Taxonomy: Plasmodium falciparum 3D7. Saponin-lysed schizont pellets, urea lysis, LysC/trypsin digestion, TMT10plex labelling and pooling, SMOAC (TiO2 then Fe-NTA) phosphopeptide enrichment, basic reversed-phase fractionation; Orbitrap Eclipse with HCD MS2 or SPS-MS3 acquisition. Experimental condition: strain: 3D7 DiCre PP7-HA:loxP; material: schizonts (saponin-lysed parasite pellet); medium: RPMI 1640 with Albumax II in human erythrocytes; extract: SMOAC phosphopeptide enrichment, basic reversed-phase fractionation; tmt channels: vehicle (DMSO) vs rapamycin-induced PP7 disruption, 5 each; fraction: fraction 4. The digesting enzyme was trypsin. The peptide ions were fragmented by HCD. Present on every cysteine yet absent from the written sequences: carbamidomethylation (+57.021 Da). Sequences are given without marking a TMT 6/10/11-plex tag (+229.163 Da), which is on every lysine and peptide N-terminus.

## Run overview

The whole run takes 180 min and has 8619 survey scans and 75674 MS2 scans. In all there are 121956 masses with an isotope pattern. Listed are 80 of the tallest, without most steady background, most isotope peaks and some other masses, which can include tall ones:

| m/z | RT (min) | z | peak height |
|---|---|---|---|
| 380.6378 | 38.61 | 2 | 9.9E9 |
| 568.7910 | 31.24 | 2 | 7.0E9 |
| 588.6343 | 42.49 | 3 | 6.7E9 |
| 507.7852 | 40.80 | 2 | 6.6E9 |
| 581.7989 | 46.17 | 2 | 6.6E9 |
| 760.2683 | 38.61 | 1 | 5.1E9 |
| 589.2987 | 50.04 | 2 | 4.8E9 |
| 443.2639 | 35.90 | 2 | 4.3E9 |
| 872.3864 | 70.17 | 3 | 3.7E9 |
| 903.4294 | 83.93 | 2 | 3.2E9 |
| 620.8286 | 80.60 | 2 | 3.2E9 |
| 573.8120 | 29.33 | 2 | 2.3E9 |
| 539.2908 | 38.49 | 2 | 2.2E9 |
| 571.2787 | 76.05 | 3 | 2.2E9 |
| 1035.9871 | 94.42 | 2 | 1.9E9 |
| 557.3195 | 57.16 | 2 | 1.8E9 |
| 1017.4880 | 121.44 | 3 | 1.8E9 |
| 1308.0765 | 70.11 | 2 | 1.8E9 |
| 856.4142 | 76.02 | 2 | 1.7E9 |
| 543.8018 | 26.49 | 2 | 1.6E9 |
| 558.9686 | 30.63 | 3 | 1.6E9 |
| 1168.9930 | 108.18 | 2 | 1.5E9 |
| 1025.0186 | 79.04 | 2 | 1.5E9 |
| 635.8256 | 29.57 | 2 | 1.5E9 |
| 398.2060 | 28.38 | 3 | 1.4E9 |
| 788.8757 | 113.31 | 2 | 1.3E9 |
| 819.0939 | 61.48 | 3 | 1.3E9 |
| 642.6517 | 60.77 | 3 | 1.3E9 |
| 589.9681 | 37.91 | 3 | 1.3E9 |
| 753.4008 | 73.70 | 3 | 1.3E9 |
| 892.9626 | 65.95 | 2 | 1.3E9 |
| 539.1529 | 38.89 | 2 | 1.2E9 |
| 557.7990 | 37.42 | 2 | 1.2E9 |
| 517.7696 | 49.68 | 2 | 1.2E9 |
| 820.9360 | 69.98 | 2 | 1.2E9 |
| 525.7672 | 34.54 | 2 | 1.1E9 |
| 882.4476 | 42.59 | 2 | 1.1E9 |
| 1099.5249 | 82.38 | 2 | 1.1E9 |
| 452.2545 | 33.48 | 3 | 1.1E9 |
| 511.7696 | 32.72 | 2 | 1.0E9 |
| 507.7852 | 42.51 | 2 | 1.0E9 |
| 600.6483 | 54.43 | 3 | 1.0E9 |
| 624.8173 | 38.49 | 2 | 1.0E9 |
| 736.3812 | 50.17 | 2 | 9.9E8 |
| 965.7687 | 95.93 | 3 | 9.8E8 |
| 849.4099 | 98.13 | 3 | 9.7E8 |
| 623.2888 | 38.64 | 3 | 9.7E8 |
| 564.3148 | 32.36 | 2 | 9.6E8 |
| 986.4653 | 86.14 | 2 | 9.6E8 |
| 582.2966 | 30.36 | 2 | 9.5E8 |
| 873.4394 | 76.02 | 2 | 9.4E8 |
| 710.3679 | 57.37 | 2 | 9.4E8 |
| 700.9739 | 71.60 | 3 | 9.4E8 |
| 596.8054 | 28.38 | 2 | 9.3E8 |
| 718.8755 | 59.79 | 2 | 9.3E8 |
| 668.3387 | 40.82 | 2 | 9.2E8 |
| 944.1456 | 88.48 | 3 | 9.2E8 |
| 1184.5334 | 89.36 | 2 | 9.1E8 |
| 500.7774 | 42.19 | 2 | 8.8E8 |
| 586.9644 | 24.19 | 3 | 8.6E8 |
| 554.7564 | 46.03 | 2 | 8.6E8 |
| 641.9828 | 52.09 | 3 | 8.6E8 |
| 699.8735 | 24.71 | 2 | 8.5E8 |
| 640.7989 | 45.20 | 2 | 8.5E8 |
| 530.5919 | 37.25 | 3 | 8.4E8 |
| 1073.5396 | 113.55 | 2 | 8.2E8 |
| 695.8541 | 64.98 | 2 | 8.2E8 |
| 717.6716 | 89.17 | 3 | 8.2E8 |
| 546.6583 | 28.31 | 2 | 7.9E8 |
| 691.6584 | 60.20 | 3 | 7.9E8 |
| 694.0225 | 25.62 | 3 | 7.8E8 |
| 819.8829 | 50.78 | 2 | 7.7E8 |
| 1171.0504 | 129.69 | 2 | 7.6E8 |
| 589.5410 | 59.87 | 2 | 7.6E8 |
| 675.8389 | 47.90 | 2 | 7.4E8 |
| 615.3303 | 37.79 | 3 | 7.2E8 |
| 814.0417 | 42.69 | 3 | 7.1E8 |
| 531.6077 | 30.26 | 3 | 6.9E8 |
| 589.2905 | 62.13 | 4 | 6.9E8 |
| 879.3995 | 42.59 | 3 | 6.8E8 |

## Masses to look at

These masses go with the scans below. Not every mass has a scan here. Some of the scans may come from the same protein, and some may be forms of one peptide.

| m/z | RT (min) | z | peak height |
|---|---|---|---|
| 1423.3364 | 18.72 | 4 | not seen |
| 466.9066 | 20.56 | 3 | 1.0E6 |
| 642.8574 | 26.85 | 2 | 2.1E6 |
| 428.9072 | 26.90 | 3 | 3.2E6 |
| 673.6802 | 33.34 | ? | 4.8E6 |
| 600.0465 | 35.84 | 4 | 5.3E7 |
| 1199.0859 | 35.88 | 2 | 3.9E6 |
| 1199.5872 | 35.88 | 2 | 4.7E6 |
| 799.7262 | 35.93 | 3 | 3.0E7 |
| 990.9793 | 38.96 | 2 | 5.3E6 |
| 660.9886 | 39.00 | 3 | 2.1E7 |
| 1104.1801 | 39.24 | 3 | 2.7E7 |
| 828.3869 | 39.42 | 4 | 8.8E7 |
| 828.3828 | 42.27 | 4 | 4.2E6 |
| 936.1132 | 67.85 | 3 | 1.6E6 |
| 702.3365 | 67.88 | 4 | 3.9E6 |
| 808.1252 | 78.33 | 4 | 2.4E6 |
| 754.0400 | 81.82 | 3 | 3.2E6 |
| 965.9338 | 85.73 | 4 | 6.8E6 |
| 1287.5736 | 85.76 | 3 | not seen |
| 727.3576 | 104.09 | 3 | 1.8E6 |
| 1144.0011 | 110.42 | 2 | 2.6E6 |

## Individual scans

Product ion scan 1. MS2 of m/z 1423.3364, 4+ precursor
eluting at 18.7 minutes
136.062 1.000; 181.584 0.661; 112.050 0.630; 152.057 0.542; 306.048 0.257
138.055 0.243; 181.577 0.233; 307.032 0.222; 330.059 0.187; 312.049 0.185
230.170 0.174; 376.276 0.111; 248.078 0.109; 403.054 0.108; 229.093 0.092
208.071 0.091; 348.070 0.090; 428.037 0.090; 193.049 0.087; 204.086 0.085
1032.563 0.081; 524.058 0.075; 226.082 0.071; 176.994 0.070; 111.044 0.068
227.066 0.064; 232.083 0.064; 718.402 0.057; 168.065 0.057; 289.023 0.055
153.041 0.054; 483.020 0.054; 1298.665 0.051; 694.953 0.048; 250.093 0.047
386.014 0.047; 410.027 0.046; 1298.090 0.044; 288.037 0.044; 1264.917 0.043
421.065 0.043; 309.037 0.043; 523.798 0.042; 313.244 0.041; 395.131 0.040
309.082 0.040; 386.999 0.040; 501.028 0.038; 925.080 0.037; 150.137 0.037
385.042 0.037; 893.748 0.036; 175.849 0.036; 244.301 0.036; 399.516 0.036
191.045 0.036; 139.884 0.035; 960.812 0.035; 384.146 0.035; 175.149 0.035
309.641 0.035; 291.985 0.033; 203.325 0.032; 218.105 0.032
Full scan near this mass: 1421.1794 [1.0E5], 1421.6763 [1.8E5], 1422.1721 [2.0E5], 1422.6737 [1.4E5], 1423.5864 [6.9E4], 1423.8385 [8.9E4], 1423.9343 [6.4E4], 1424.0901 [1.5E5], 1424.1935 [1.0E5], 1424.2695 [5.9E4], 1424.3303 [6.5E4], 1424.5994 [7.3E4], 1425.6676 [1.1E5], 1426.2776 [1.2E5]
Peak annotations: no assignments
Peptide call: unassigned

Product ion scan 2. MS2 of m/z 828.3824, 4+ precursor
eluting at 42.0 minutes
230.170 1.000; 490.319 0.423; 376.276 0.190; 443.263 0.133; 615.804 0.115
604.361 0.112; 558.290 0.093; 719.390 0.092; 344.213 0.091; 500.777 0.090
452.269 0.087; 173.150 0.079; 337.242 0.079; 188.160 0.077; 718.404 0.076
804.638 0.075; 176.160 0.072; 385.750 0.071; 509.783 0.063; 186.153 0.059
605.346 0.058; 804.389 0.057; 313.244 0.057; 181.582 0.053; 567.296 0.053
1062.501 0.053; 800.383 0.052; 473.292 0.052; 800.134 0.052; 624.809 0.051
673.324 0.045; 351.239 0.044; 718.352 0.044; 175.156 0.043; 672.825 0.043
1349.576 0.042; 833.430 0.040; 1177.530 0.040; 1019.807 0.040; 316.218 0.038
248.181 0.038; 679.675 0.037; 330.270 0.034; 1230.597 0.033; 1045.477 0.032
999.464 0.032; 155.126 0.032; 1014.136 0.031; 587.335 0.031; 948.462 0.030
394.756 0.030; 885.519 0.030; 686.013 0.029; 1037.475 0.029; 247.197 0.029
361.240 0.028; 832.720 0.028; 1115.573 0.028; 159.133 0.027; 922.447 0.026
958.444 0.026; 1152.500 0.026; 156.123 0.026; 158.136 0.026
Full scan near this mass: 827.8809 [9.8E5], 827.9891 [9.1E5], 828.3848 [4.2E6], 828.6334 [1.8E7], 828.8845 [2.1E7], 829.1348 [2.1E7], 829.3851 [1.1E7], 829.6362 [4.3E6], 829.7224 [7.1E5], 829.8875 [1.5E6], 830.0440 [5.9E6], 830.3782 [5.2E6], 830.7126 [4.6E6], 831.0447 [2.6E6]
Peak annotations:
ion	m/z
y1	376.276
y2	490.319
y3	604.361
y4	718.404
y5	833.430
b1	344.213
b2++	351.239
y2-NH3	473.292
y3-NH3	587.335
b3-H3PO4++	385.750
b4-H3PO4	885.519
b4-H3PO4++	443.263
b5-H3PO4++	500.777
b6-H3PO4	1115.573
b6-H3PO4++	558.290
b7-H3PO4	1230.597
b7-H3PO4++	615.804
b8-H3PO4++	672.825
a1	316.218
intact tag	230.170
b8-H3PO4++ isotope	673.324
Peptide call: NKS[+79.9663]DDDDNYKGDDNNDNNNK
Est. probability: 90%
Source protein: Pre-mRNA-processing-splicing factor 8, putative (PF3D7_0405400, Q8I1X5)

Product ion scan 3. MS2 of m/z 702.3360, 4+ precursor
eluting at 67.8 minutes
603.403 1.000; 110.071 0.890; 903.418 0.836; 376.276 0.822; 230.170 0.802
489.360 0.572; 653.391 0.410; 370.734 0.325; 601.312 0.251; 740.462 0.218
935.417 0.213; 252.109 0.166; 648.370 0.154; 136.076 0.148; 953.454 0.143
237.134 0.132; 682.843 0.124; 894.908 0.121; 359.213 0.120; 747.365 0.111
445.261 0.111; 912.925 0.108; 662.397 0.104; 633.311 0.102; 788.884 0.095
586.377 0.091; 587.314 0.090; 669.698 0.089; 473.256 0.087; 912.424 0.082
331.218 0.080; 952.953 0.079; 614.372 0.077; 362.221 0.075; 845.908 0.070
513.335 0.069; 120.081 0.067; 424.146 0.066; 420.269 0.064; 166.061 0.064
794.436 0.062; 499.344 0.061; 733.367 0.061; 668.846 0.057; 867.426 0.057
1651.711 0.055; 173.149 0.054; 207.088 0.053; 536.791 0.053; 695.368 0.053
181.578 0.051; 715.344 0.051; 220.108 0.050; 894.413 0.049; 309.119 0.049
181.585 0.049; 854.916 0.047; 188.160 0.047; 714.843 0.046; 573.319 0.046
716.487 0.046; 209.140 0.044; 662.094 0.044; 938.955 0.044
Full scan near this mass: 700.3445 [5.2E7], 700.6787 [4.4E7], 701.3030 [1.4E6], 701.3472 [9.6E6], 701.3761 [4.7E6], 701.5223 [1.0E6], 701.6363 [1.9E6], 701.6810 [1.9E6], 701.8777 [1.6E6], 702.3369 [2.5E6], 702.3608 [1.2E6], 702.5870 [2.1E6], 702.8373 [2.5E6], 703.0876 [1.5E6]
Peak annotations:
ion	m/z
y1	376.276
y2	489.360
y3	603.403
y4	740.462
y4++	370.734
y5++	420.269
b1	359.213
b2	473.256
b8++	633.311
b9++	714.843
y3-NH3	586.377
y4-NH3++	362.221
b13-H3PO4++	935.417
a1	331.218
a2	445.261
internal VH-CO	209.140
internal VH	237.134
internal HN	252.109
immonium H	110.071
immonium F	120.081
immonium Y	136.076
intact tag	230.170
b9++ isotope	715.344
Peptide call: ENM[+15.9949]RVFNEYET[+79.9663]NDVHNIK
Est. probability: 98%
Source protein: SNARE protein, putative (PF3D7_1303200.1, Q8IET3)

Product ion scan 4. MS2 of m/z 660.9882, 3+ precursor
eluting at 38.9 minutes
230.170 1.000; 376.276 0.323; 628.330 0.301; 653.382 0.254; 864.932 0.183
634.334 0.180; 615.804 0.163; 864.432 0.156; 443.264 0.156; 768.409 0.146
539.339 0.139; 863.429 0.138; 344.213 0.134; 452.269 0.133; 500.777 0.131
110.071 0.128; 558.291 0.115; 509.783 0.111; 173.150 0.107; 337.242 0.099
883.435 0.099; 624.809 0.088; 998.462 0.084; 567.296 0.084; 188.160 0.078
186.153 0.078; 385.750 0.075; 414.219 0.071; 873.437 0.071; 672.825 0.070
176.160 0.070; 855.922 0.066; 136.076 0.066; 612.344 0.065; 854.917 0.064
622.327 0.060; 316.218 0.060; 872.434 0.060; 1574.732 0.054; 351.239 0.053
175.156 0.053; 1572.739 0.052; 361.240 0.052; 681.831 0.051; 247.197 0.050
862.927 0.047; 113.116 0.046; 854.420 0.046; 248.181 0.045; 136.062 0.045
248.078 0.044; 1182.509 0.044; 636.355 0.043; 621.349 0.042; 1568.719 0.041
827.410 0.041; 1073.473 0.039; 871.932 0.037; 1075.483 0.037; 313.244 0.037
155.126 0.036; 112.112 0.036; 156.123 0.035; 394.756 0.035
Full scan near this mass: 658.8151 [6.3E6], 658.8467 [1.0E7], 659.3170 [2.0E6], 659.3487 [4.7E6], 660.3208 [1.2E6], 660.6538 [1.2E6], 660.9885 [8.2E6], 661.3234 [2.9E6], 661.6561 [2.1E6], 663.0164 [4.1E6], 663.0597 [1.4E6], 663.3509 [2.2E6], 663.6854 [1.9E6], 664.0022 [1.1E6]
Against scan 2, this peptide measures about 1329.56 Da lighter. Recurring here: scan 2's b1, b2++ and y1.
Peak annotations:
ion	m/z
y1	376.276
y2	539.339
y3	653.382
y4	768.409
y5	883.435
y6	998.462
b1	344.213
b2++	351.239
y3-NH3	636.355
y8-H3PO4	1182.509
b3-H3PO4++	385.750
b4-H3PO4++	443.264
b5-H3PO4++	500.777
b6-H3PO4++	558.291
b7-H3PO4++	615.804
b8-H3PO4++	672.825
a1	316.218
p-H3PO4+++	628.330
immonium Y	136.076
intact tag	230.170
Peptide call: NKS[+79.9663]DDDDNYK
Est. probability: 99%
Source protein: Pre-mRNA-processing-splicing factor 8, putative (PF3D7_0405400, Q8I1X5)

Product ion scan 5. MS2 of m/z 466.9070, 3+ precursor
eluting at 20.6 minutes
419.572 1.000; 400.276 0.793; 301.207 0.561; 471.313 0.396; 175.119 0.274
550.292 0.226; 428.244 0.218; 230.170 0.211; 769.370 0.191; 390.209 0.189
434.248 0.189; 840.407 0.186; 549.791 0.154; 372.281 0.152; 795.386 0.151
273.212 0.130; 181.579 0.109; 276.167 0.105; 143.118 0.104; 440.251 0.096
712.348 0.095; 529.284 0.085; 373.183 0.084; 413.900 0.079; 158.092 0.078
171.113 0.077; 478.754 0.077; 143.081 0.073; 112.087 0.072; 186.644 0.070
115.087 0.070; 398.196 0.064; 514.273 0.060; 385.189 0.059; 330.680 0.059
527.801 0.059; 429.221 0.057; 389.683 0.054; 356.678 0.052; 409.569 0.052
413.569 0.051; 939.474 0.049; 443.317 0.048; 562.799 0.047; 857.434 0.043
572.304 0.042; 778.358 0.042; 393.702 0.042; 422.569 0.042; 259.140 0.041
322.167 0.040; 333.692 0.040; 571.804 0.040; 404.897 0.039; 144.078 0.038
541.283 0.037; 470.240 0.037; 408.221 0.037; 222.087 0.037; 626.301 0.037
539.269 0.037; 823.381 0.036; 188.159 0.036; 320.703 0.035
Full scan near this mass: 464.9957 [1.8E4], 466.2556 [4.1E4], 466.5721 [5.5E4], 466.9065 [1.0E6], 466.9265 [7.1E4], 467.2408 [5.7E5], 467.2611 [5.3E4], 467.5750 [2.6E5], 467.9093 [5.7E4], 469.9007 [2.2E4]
Peak annotations:
ion	m/z
y1	175.119
y2	276.167
y3	390.209
y5++	330.680
b1	301.207
b2	400.276
b3	471.313
y1-NH3	158.092
y2-NH3	259.140
y3-NH3	373.183
y4-NH3	529.284
y5-NH3++	322.167
a1	273.212
a2	372.281
a3	443.317
p-H3PO4+++	434.248
internal VA-CO	143.118
internal VA	171.113
immonium R-NH3	112.087
intact tag	230.170
Peptide call: AVATS[+79.9663]NRNTR
Est. probability: 70%
Other possibilities: AVAT[+79.9663]SNRNTR, 15%; other, 15%
The fragments leave the site open.
Source protein: Gametocytogenesis-implicated protein (PF3D7_0935600, Q8I2G4)

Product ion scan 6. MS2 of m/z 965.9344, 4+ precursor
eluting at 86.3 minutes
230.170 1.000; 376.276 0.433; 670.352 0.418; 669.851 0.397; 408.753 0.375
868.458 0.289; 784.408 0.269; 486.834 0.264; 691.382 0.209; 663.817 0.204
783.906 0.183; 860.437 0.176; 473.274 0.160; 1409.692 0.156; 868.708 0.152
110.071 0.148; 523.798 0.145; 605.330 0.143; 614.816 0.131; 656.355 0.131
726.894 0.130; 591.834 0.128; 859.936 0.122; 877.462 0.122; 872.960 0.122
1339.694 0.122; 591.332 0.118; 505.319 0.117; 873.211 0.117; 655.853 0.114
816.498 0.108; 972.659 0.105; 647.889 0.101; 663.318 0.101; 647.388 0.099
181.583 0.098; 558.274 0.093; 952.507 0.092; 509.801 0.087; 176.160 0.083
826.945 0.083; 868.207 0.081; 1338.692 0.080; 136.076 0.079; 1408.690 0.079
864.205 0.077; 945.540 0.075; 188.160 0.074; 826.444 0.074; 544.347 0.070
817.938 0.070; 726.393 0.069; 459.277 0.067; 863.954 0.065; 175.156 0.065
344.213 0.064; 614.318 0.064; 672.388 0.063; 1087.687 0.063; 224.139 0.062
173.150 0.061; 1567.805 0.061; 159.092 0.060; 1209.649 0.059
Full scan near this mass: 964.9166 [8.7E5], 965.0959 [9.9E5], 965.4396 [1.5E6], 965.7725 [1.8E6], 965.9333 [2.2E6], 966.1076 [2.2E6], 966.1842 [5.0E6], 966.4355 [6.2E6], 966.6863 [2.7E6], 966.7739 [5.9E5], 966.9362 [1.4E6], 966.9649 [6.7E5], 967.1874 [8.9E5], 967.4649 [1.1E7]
Peak annotations:
ion	m/z
y1	376.276
b1	344.213
b3	816.498
b3++	408.753
b4	945.540
b4++	473.274
b5++	523.798
b6	1209.649
b6++	605.330
b7	1338.692
b7++	669.851
b8++	726.393
b9++	783.906
y5-H3PO4	972.659
y5-H3PO4++	486.834
y6-H3PO4	1087.687
y6-H3PO4++	544.347
immonium H	110.071
immonium Y	136.076
intact tag	230.170
b7++ isotope	670.352
b9++ isotope	784.408
b7 isotope	1339.694
Peptide call: NKDETYEIDS[+79.9663]T[+79.9663]VENDS[+79.9663]HDGS[+79.9663]LKK
Est. probability: 85%
Other possibilities: other, 15%
Source protein: Pre-mRNA-processing-splicing factor 8, putative (PF3D7_0405400, Q8I1X5)

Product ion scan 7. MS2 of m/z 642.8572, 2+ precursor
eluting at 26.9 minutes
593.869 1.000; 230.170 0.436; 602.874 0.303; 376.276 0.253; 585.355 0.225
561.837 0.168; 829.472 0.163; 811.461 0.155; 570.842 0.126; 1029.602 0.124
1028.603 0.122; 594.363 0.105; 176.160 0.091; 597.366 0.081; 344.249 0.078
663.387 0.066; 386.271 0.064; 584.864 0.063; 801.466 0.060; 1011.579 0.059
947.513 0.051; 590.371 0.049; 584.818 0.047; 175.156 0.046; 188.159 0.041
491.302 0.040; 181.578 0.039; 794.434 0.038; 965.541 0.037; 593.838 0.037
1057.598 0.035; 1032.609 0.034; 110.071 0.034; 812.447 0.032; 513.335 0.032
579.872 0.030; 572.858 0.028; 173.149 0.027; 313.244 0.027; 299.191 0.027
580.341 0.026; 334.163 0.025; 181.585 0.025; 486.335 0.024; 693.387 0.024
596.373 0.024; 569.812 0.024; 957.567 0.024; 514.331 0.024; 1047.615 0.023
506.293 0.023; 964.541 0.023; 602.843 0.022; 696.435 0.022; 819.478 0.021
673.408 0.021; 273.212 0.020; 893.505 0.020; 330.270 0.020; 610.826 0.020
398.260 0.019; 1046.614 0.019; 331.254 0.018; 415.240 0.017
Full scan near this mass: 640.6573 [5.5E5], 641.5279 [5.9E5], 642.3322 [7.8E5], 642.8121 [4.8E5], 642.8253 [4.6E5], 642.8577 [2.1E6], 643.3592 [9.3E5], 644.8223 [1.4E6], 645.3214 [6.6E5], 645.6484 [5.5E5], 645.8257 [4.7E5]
Peak annotations:
ion	m/z
y1	376.276
y2	491.302
y3	590.371
b1	386.271
b3	514.331
y4-H3PO4	673.408
y6-H3PO4	801.466
b4-H3PO4	597.366
b5-H3PO4	696.435
b6-H3PO4	811.461
a3	486.335
p-H3PO4++	593.869
intact tag	230.170
Peptide call: RGAT[+79.9663]VDK
Est. probability: 99%
Source protein: Pre-mRNA-processing-splicing factor 8, putative (PF3D7_0405400, Q8I1X5)

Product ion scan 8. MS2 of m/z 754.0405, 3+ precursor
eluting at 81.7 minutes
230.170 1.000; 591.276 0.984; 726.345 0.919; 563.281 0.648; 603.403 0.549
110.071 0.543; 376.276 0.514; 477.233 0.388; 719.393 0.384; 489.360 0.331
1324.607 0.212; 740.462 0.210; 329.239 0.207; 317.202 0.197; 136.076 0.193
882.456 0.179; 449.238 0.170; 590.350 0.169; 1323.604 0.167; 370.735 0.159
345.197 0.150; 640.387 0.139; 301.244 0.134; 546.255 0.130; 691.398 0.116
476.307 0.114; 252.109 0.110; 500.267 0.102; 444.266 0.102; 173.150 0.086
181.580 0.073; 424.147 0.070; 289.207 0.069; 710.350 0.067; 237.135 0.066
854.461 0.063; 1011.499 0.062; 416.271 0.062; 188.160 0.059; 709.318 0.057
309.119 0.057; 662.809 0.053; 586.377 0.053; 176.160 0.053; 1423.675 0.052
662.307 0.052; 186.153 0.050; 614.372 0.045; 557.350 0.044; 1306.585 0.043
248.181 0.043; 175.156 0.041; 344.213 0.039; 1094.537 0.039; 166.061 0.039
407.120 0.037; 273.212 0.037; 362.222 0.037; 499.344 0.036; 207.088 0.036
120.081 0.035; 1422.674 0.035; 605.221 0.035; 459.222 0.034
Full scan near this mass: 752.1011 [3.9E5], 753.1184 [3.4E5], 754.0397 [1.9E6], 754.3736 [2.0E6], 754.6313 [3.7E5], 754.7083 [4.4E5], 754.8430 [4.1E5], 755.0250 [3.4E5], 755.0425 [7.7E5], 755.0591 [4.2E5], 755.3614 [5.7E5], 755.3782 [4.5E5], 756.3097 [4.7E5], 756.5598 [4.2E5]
Against scan 3, the neutral mass is about 546.22 Da lighter. Recurring here: that scan's y1, y2, y3, y4 and y4++.
Peak annotations:
ion	m/z
y1	376.276
y2	489.360
y3	603.403
y4	740.462
y4++	370.735
b1	329.239
b2	476.307
b3	590.350
b4	719.393
b5	882.456
b6	1011.499
y3-NH3	586.377
y4-NH3++	362.222
b7-H3PO4	1094.537
b9-H3PO4	1323.604
b10-H3PO4	1422.674
a1	301.244
a4	691.398
a5	854.461
immonium H	110.071
immonium F	120.081
immonium Y	136.076
intact tag	230.170
b9-H3PO4 isotope	1324.607
b10-H3PO4 isotope	1423.675
Peptide call: VFNEYET[+79.9663]NDVHNIK
Est. probability: 99%
Source protein: SNARE protein, putative (PF3D7_1303200.1, Q8IET3)

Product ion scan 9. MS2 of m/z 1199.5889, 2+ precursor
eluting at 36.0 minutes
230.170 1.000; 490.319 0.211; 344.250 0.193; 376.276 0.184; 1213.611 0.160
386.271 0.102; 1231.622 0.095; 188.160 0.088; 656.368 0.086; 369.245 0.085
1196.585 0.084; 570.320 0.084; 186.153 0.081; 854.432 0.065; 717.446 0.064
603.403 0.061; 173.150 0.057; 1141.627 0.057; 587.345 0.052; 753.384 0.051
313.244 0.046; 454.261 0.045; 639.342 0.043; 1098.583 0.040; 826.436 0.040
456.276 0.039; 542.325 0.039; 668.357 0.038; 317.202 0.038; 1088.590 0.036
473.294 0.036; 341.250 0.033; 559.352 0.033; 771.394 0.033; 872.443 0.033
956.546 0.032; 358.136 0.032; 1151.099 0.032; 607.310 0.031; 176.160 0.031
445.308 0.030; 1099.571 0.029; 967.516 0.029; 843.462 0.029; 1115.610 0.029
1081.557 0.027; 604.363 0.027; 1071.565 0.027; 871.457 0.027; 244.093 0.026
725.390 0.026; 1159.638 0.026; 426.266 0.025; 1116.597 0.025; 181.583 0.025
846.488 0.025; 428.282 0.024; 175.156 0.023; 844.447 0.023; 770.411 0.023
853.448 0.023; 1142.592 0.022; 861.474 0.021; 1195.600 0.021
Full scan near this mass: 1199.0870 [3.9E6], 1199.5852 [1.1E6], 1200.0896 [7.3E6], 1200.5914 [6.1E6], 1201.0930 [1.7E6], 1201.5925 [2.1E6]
Peak annotations:
ion	m/z
y1	376.276
y2	490.319
y3	604.363
b1	317.202
b2	454.261
b4	668.357
y2-NH3	473.294
a2	426.266
intact tag	230.170
Peptide call: SHVDKNEENS[+79.9663]DNNK via the M+1 peak
Est. probability: 75%
Other possibilities: other, 25%
Source protein: Pre-mRNA-processing-splicing factor 8, putative (PF3D7_0405400, Q8I1X5), if the peptide is right

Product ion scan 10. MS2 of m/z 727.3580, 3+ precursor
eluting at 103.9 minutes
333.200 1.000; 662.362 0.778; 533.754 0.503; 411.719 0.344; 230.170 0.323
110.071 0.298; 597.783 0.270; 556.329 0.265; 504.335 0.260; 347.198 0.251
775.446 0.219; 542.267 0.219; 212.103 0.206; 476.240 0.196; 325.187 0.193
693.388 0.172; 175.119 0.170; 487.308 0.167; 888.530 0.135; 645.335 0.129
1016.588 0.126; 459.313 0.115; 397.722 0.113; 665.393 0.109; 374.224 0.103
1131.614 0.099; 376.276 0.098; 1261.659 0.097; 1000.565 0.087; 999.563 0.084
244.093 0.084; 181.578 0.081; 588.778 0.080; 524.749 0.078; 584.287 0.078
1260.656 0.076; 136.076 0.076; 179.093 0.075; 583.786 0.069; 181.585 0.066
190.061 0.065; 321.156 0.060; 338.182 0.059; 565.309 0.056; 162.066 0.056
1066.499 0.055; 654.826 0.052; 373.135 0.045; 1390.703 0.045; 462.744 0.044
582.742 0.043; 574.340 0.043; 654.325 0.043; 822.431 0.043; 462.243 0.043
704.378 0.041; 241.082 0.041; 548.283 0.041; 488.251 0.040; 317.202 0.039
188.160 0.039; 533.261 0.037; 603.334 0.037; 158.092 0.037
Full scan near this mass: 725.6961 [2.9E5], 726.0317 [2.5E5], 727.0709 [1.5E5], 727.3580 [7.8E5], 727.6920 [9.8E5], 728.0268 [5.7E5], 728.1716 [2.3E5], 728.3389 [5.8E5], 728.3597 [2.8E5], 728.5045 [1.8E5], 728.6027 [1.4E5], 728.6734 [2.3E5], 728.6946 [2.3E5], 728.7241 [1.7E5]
Peak annotations:
ion	m/z
y1	175.119
y2	338.182
y4	565.309
y5	662.362
y6	775.446
y7	888.530
y8	1016.588
y9	1131.614
y10	1260.656
b1	317.202
b2	374.224
b3	487.308
b8++	582.742
y1-NH3	158.092
y2-NH3	321.156
y4-NH3	548.283
y5-NH3	645.335
y8-NH3	999.563
b4-H3PO4	556.329
b5-H3PO4	693.388
b5-H3PO4++	347.198
b6-H3PO4	822.431
b6-H3PO4++	411.719
b7-H3PO4++	476.240
b8-H3PO4	1066.499
b8-H3PO4++	533.754
b9-H3PO4++	597.783
b10-H3PO4++	654.325
a3	459.313
internal PN	212.103
internal DQ	244.093
internal IPN	325.187
internal EDQ	373.135
internal PNLY	488.251
immonium H	110.071
immonium Y	136.076
intact tag	230.170
b10-H3PO4++ isotope	654.826
y8-NH3 isotope	1000.565
y10 isotope	1261.659
Peptide call: SGLS[+79.9663]HEEDQLIPNLYR
Est. probability: 99%
Source protein: Pre-mRNA-processing-splicing factor 8, putative (PF3D7_0405400, Q8I1X5)

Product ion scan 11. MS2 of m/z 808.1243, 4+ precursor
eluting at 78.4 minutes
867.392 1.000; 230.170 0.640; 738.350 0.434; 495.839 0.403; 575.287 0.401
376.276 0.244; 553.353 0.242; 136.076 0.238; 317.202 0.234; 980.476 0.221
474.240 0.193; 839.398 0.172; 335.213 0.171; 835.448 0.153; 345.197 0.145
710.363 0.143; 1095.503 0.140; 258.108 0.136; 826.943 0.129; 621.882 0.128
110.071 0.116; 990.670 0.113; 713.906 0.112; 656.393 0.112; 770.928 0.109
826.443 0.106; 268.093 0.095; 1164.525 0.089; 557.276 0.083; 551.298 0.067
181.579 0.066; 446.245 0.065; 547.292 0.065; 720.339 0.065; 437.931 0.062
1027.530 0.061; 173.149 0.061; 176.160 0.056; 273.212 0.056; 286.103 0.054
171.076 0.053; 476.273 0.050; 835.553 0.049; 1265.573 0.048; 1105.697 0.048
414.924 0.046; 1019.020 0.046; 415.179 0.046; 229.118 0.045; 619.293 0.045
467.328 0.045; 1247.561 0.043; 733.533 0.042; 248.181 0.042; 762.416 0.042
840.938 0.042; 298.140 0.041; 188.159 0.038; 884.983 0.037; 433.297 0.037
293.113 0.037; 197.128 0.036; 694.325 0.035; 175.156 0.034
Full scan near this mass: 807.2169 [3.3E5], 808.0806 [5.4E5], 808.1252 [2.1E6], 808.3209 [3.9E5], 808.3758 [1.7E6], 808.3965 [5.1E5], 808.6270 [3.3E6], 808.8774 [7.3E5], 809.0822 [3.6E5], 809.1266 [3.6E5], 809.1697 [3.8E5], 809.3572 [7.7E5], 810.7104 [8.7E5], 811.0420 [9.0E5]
Peak annotations:
ion	m/z
y1	376.276
y2	733.533
y4++	467.328
y5	990.670
y5++	495.839
y6	1105.697
y6++	553.353
y7++	621.882
y7+++	414.924
b1	345.197
b2	474.240
b3	575.287
b4	738.350
b5	867.392
b6	980.476
b7	1095.503
y8-H3PO4++	656.393
y9-H3PO4++	713.906
y10-H3PO4++	770.928
y11-H3PO4++	835.448
y12-H3PO4++	884.983
b3-H2O	557.276
b4-H2O	720.339
b8-H3PO4	1164.525
b9-H3PO4	1265.573
a1	317.202
a2	446.245
a3	547.292
a5	839.398
internal ID	229.118
internal YE	293.113
immonium H	110.071
immonium Y	136.076
intact tag	230.170
Peptide call: DETYEIDS[+79.9663]TVENDS[+79.9663]HDGSLKK
Est. probability: 70%
Other possibilities: DETYEIDST[+79.9663]VENDS[+79.9663]HDGSLKK, 25%
The fragments leave the site open.
Source protein: Pre-mRNA-processing-splicing factor 8, putative (PF3D7_0405400, Q8I1X5)

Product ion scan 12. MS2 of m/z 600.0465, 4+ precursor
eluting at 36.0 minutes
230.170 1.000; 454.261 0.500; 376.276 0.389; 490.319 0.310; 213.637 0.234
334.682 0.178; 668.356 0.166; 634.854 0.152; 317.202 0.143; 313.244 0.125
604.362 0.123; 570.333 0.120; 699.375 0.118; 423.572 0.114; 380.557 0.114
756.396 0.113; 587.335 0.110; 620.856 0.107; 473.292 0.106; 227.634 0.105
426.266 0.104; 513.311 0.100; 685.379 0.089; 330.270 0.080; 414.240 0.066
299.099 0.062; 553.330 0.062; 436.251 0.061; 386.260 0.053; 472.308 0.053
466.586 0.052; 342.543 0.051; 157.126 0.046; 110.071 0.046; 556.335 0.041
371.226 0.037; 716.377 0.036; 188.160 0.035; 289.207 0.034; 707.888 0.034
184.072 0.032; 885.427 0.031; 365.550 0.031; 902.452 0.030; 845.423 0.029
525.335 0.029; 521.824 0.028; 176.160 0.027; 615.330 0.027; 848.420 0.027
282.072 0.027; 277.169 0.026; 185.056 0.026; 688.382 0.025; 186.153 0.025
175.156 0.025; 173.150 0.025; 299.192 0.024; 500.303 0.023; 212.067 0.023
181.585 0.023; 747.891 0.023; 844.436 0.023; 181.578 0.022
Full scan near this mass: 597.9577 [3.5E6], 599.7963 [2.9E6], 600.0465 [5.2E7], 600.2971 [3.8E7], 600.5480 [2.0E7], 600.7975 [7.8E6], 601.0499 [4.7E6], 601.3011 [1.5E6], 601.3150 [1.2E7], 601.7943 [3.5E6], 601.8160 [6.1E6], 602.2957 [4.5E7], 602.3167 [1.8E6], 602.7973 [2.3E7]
Peak annotations:
ion	m/z
y1	376.276
y2	490.319
y3	604.362
b1	317.202
b2	454.261
b2++	227.634
b3	553.330
b3++	277.169
b4	668.356
b4++	334.682
b5++	513.311
b5+++	342.543
b6++	570.333
b6+++	380.557
b7++	634.854
b7+++	423.572
b8++	699.375
b8+++	466.586
b9++	756.396
y2-H2O	472.308
y2-NH3	473.292
y3-NH3	587.335
y6-H3PO4	902.452
b2-H2O	436.251
b11-H3PO4++	848.420
a1	289.207
a2	426.266
a3	525.335
internal DKNE	716.377
immonium H	110.071
intact tag	230.170
Peptide call: SHVDKNEENS[+79.9663]DNNK
Est. probability: 99%
Source protein: Pre-mRNA-processing-splicing factor 8, putative (PF3D7_0405400, Q8I1X5)

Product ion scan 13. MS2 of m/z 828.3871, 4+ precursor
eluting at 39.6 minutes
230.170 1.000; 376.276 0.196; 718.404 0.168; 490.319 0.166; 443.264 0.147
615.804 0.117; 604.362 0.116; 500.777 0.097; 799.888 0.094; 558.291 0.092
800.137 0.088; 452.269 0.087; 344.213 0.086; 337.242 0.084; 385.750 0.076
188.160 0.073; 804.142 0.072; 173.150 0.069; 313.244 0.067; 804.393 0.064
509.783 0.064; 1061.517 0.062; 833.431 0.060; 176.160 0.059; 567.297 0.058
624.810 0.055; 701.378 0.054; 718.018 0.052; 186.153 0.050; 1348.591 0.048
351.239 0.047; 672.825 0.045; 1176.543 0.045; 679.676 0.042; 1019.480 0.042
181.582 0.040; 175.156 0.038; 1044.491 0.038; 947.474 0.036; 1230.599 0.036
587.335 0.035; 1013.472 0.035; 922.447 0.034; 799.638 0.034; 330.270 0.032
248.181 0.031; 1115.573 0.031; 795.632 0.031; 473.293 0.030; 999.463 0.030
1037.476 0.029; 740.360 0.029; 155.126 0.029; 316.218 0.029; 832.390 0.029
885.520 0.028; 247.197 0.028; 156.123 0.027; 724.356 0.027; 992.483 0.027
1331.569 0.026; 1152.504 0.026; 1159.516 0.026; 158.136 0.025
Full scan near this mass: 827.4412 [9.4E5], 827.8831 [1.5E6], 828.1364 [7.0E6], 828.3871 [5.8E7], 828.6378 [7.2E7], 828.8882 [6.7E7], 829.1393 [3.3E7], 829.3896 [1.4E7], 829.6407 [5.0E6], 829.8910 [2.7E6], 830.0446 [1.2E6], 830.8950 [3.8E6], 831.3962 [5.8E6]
The same precursor as scan 2, but 2 min earlier. The peaks in common include scan 2's b1, b2++, y1, y2, y3, y4 and y5.
Peak annotations:
ion	m/z
y1	376.276
y2	490.319
y3	604.362
y4	718.404
y5	833.431
y6	947.474
y7	1061.517
y8	1176.543
y10	1348.591
b1	344.213
b2++	351.239
y2-NH3	473.293
y3-NH3	587.335
y4-NH3	701.378
y7-NH3	1044.491
y8-NH3	1159.516
y10-NH3	1331.569
b3-H3PO4++	385.750
b4-H3PO4	885.520
b4-H3PO4++	443.264
b5-H3PO4++	500.777
b6-H3PO4	1115.573
b6-H3PO4++	558.291
b7-H3PO4	1230.599
b7-H3PO4++	615.804
b8-H3PO4++	672.825
a1	316.218
intact tag	230.170
Peptide call: NKS[+79.9663]DDDDNYKGDDNNDNNNK
Est. probability: 99%
Source protein: Pre-mRNA-processing-splicing factor 8, putative (PF3D7_0405400, Q8I1X5)

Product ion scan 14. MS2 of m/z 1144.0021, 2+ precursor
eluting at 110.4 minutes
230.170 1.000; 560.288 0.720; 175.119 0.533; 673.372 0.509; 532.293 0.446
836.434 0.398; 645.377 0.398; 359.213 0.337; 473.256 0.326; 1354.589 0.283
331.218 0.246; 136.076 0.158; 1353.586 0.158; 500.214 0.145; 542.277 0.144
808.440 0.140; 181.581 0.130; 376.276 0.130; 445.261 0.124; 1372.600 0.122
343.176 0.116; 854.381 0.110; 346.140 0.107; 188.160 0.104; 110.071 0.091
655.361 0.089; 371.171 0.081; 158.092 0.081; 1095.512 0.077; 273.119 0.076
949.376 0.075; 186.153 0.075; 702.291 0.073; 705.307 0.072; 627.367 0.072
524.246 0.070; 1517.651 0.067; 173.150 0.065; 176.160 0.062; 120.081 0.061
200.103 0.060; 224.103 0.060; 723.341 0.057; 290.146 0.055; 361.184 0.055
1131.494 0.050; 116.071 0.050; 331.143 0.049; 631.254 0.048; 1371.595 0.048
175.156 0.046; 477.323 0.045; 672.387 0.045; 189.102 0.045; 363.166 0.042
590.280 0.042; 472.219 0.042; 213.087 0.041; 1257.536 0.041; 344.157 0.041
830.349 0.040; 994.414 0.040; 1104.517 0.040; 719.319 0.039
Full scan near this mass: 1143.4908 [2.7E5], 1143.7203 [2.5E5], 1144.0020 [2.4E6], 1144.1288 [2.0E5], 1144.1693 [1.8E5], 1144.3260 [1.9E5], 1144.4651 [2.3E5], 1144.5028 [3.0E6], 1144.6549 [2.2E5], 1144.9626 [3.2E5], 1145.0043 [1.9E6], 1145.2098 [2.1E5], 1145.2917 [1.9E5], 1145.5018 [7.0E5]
Peak annotations:
ion	m/z
y1	175.119
y2	290.146
y3	361.184
y4	524.246
y6	723.341
y7	854.381
b1	359.213
b2	473.256
b3	560.288
b4	673.372
b5	836.434
y1-NH3	158.092
y2-NH3	273.119
y3-H2O	343.176
y3-NH3	344.157
y12-H3PO4	1353.586
b3-H2O	542.277
b4-H2O	655.361
a1	331.218
a2	445.261
a3	532.293
a4	645.377
a5	808.440
internal AQ	200.103
internal MAQ	331.143
internal AQY	363.166
immonium F	120.081
immonium Y	136.076
intact tag	230.170
Peptide call: ENSLYPGS[+79.9663]FEMAQYADR
Est. probability: 98%
Source protein: Gametocytogenesis-implicated protein (PF3D7_0935600, Q8I2G4)

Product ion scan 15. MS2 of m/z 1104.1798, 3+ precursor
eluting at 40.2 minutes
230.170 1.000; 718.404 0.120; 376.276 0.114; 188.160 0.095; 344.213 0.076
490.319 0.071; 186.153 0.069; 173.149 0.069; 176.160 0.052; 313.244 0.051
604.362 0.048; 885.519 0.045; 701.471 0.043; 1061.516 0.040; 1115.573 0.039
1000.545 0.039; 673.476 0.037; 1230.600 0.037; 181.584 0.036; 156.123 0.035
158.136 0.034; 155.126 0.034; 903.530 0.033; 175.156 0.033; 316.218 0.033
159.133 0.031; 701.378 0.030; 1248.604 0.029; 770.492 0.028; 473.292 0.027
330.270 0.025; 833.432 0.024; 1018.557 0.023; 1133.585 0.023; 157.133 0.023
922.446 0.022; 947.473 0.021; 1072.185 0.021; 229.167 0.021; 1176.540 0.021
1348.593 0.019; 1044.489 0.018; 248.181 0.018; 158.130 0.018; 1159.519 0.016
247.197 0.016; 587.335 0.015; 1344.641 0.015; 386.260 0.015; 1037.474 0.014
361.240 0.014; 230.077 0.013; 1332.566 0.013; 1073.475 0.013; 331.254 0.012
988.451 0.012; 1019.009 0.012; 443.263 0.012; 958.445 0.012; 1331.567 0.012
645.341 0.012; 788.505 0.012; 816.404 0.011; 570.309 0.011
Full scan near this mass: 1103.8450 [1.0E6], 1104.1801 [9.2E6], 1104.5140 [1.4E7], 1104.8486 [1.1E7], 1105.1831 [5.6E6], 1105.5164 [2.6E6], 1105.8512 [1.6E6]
Same neutral mass as scan 13, in a different charge state. A modification may sit on another residue here, which would move the fragments between the two sites. Shared peaks include scan 13's y2, y3, y4, y5, y6, y7, y8 and y10.
Peak annotations:
ion	m/z
y1	376.276
y2	490.319
y3	604.362
y4	718.404
y5	833.432
y6	947.473
y7	1061.516
y8	1176.540
y10	1348.593
b1	344.213
b2	701.471
b3	788.505
b4	903.530
b5	1018.557
b6	1133.585
b7	1248.604
y2-NH3	473.292
y3-NH3	587.335
y4-NH3	701.378
y5-NH3	816.404
y7-NH3	1044.489
y8-NH3	1159.519
y10-NH3	1331.567
b3-H2O	770.492
b4-H2O	885.519
b4-H2O++	443.263
b5-H2O	1000.545
b6-H2O	1115.573
b7-H2O	1230.600
b8-H2O	1344.641
a1	316.218
a2	673.476
internal KGDD	645.341
intact tag	230.170
y10-NH3 isotope	1332.566
Peptide call: NKSDDDDNY[+79.9663]KGDDNNDNNNK
Est. probability: 55%
Other possibilities: NKS[+79.9663]DDDDNYKGDDNNDNNNK, 45%
The fragments leave the site open.
Source protein: Pre-mRNA-processing-splicing factor 8, putative (PF3D7_0405400, Q8I1X5)

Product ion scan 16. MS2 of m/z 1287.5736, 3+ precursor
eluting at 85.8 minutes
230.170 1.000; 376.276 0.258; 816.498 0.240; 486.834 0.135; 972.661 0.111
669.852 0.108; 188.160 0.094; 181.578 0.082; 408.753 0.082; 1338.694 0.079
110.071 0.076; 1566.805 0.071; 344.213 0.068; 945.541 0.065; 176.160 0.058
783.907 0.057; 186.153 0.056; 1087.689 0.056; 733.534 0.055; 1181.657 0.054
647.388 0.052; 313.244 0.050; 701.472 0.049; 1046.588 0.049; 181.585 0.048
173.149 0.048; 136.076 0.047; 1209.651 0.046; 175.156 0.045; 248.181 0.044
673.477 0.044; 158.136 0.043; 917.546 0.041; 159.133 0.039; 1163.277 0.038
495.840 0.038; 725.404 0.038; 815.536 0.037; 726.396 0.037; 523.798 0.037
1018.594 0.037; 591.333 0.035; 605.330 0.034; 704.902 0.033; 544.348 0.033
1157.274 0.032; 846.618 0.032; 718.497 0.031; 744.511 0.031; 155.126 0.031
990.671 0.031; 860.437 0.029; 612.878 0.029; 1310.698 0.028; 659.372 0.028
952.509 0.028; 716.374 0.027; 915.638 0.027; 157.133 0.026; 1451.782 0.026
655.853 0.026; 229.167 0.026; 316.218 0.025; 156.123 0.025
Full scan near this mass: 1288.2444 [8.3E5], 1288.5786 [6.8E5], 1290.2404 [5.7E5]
The same neutral mass and time as scan 6, whose b4, b5++, b6, b6++, b7, b7++, b8++ and b9++ are here too. So it is probably the same peptide, although on its own this scan gives no match.
Peak annotations: no assignments
Peptide call: no reliable match

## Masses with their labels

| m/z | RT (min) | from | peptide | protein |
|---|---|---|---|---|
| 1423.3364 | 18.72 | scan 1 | unknown | - |
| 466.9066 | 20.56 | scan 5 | AVATS[+79.9663]NRNTR (site uncertain) | Gametocytogenesis-implicated protein (Q8I2G4) |
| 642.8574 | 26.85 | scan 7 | RGAT[+79.9663]VDK | Pre-mRNA-processing-splicing factor 8, putative (Q8I1X5) |
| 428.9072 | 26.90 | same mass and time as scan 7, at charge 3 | RGAT[+79.9663]VDK | Pre-mRNA-processing-splicing factor 8, putative (Q8I1X5) |
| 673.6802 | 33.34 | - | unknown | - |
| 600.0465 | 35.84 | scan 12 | SHVDKNEENS[+79.9663]DNNK | Pre-mRNA-processing-splicing factor 8, putative (Q8I1X5) |
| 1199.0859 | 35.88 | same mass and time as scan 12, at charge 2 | SHVDKNEENS[+79.9663]DNNK | Pre-mRNA-processing-splicing factor 8, putative (Q8I1X5) |
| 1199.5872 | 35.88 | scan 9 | SHVDKNEENS[+79.9663]DNNK via the M+1 peak (uncertain) | Pre-mRNA-processing-splicing factor 8, putative (Q8I1X5), if the peptide is right |
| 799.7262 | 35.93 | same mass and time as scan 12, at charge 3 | SHVDKNEENS[+79.9663]DNNK | Pre-mRNA-processing-splicing factor 8, putative (Q8I1X5) |
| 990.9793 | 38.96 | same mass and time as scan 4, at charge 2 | NKS[+79.9663]DDDDNYK | Pre-mRNA-processing-splicing factor 8, putative (Q8I1X5) |
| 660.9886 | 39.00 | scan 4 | NKS[+79.9663]DDDDNYK | Pre-mRNA-processing-splicing factor 8, putative (Q8I1X5) |
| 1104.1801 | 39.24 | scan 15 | NKSDDDDNY[+79.9663]KGDDNNDNNNK (site uncertain) | Pre-mRNA-processing-splicing factor 8, putative (Q8I1X5) |
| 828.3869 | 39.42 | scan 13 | NKS[+79.9663]DDDDNYKGDDNNDNNNK | Pre-mRNA-processing-splicing factor 8, putative (Q8I1X5) |
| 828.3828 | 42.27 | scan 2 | NKS[+79.9663]DDDDNYKGDDNNDNNNK | Pre-mRNA-processing-splicing factor 8, putative (Q8I1X5) |
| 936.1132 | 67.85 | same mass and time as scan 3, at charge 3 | ENM[+15.9949]RVFNEYET[+79.9663]NDVHNIK | SNARE protein, putative (Q8IET3) |
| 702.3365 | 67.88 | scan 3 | ENM[+15.9949]RVFNEYET[+79.9663]NDVHNIK | SNARE protein, putative (Q8IET3) |
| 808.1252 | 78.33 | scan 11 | DETYEIDS[+79.9663]TVENDS[+79.9663]HDGSLKK (site uncertain) | Pre-mRNA-processing-splicing factor 8, putative (Q8I1X5) |
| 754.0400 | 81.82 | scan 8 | VFNEYET[+79.9663]NDVHNIK | SNARE protein, putative (Q8IET3) |
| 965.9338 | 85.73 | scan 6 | NKDETYEIDS[+79.9663]T[+79.9663]VENDS[+79.9663]HDGS[+79.9663]LKK | Pre-mRNA-processing-splicing factor 8, putative (Q8I1X5) |
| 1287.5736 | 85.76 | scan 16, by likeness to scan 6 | NKDETYEIDS[+79.9663]T[+79.9663]VENDS[+79.9663]HDGS[+79.9663]LKK | Pre-mRNA-processing-splicing factor 8, putative (Q8I1X5) |
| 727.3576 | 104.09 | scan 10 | SGLS[+79.9663]HEEDQLIPNLYR | Pre-mRNA-processing-splicing factor 8, putative (Q8I1X5) |
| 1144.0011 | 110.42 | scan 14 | ENSLYPGS[+79.9663]FEMAQYADR | Gametocytogenesis-implicated protein (Q8I2G4) |

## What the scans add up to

- Scans 2, 4, 6, 7, 10, 11, 12, 13 and 15: 7 peptides of Pre-mRNA-processing-splicing factor 8, putative (PF3D7_0405400, Q8I1X5). These scans cover residues 842-864, 886-905, 1310-1316, 1806-1819 and 2011-2026 of its 3136 residues. Scan 9 may belong here too.
- Scans 3 and 8: 2 peptides of SNARE protein, putative (PF3D7_1303200.1, Q8IET3). These scans cover residues 111-128 of its 208 residues.
- Scans 5 and 14: 2 peptides of Gametocytogenesis-implicated protein (PF3D7_0935600, Q8I2G4). These scans cover residues 229-238 and 483-499 of its 512 residues.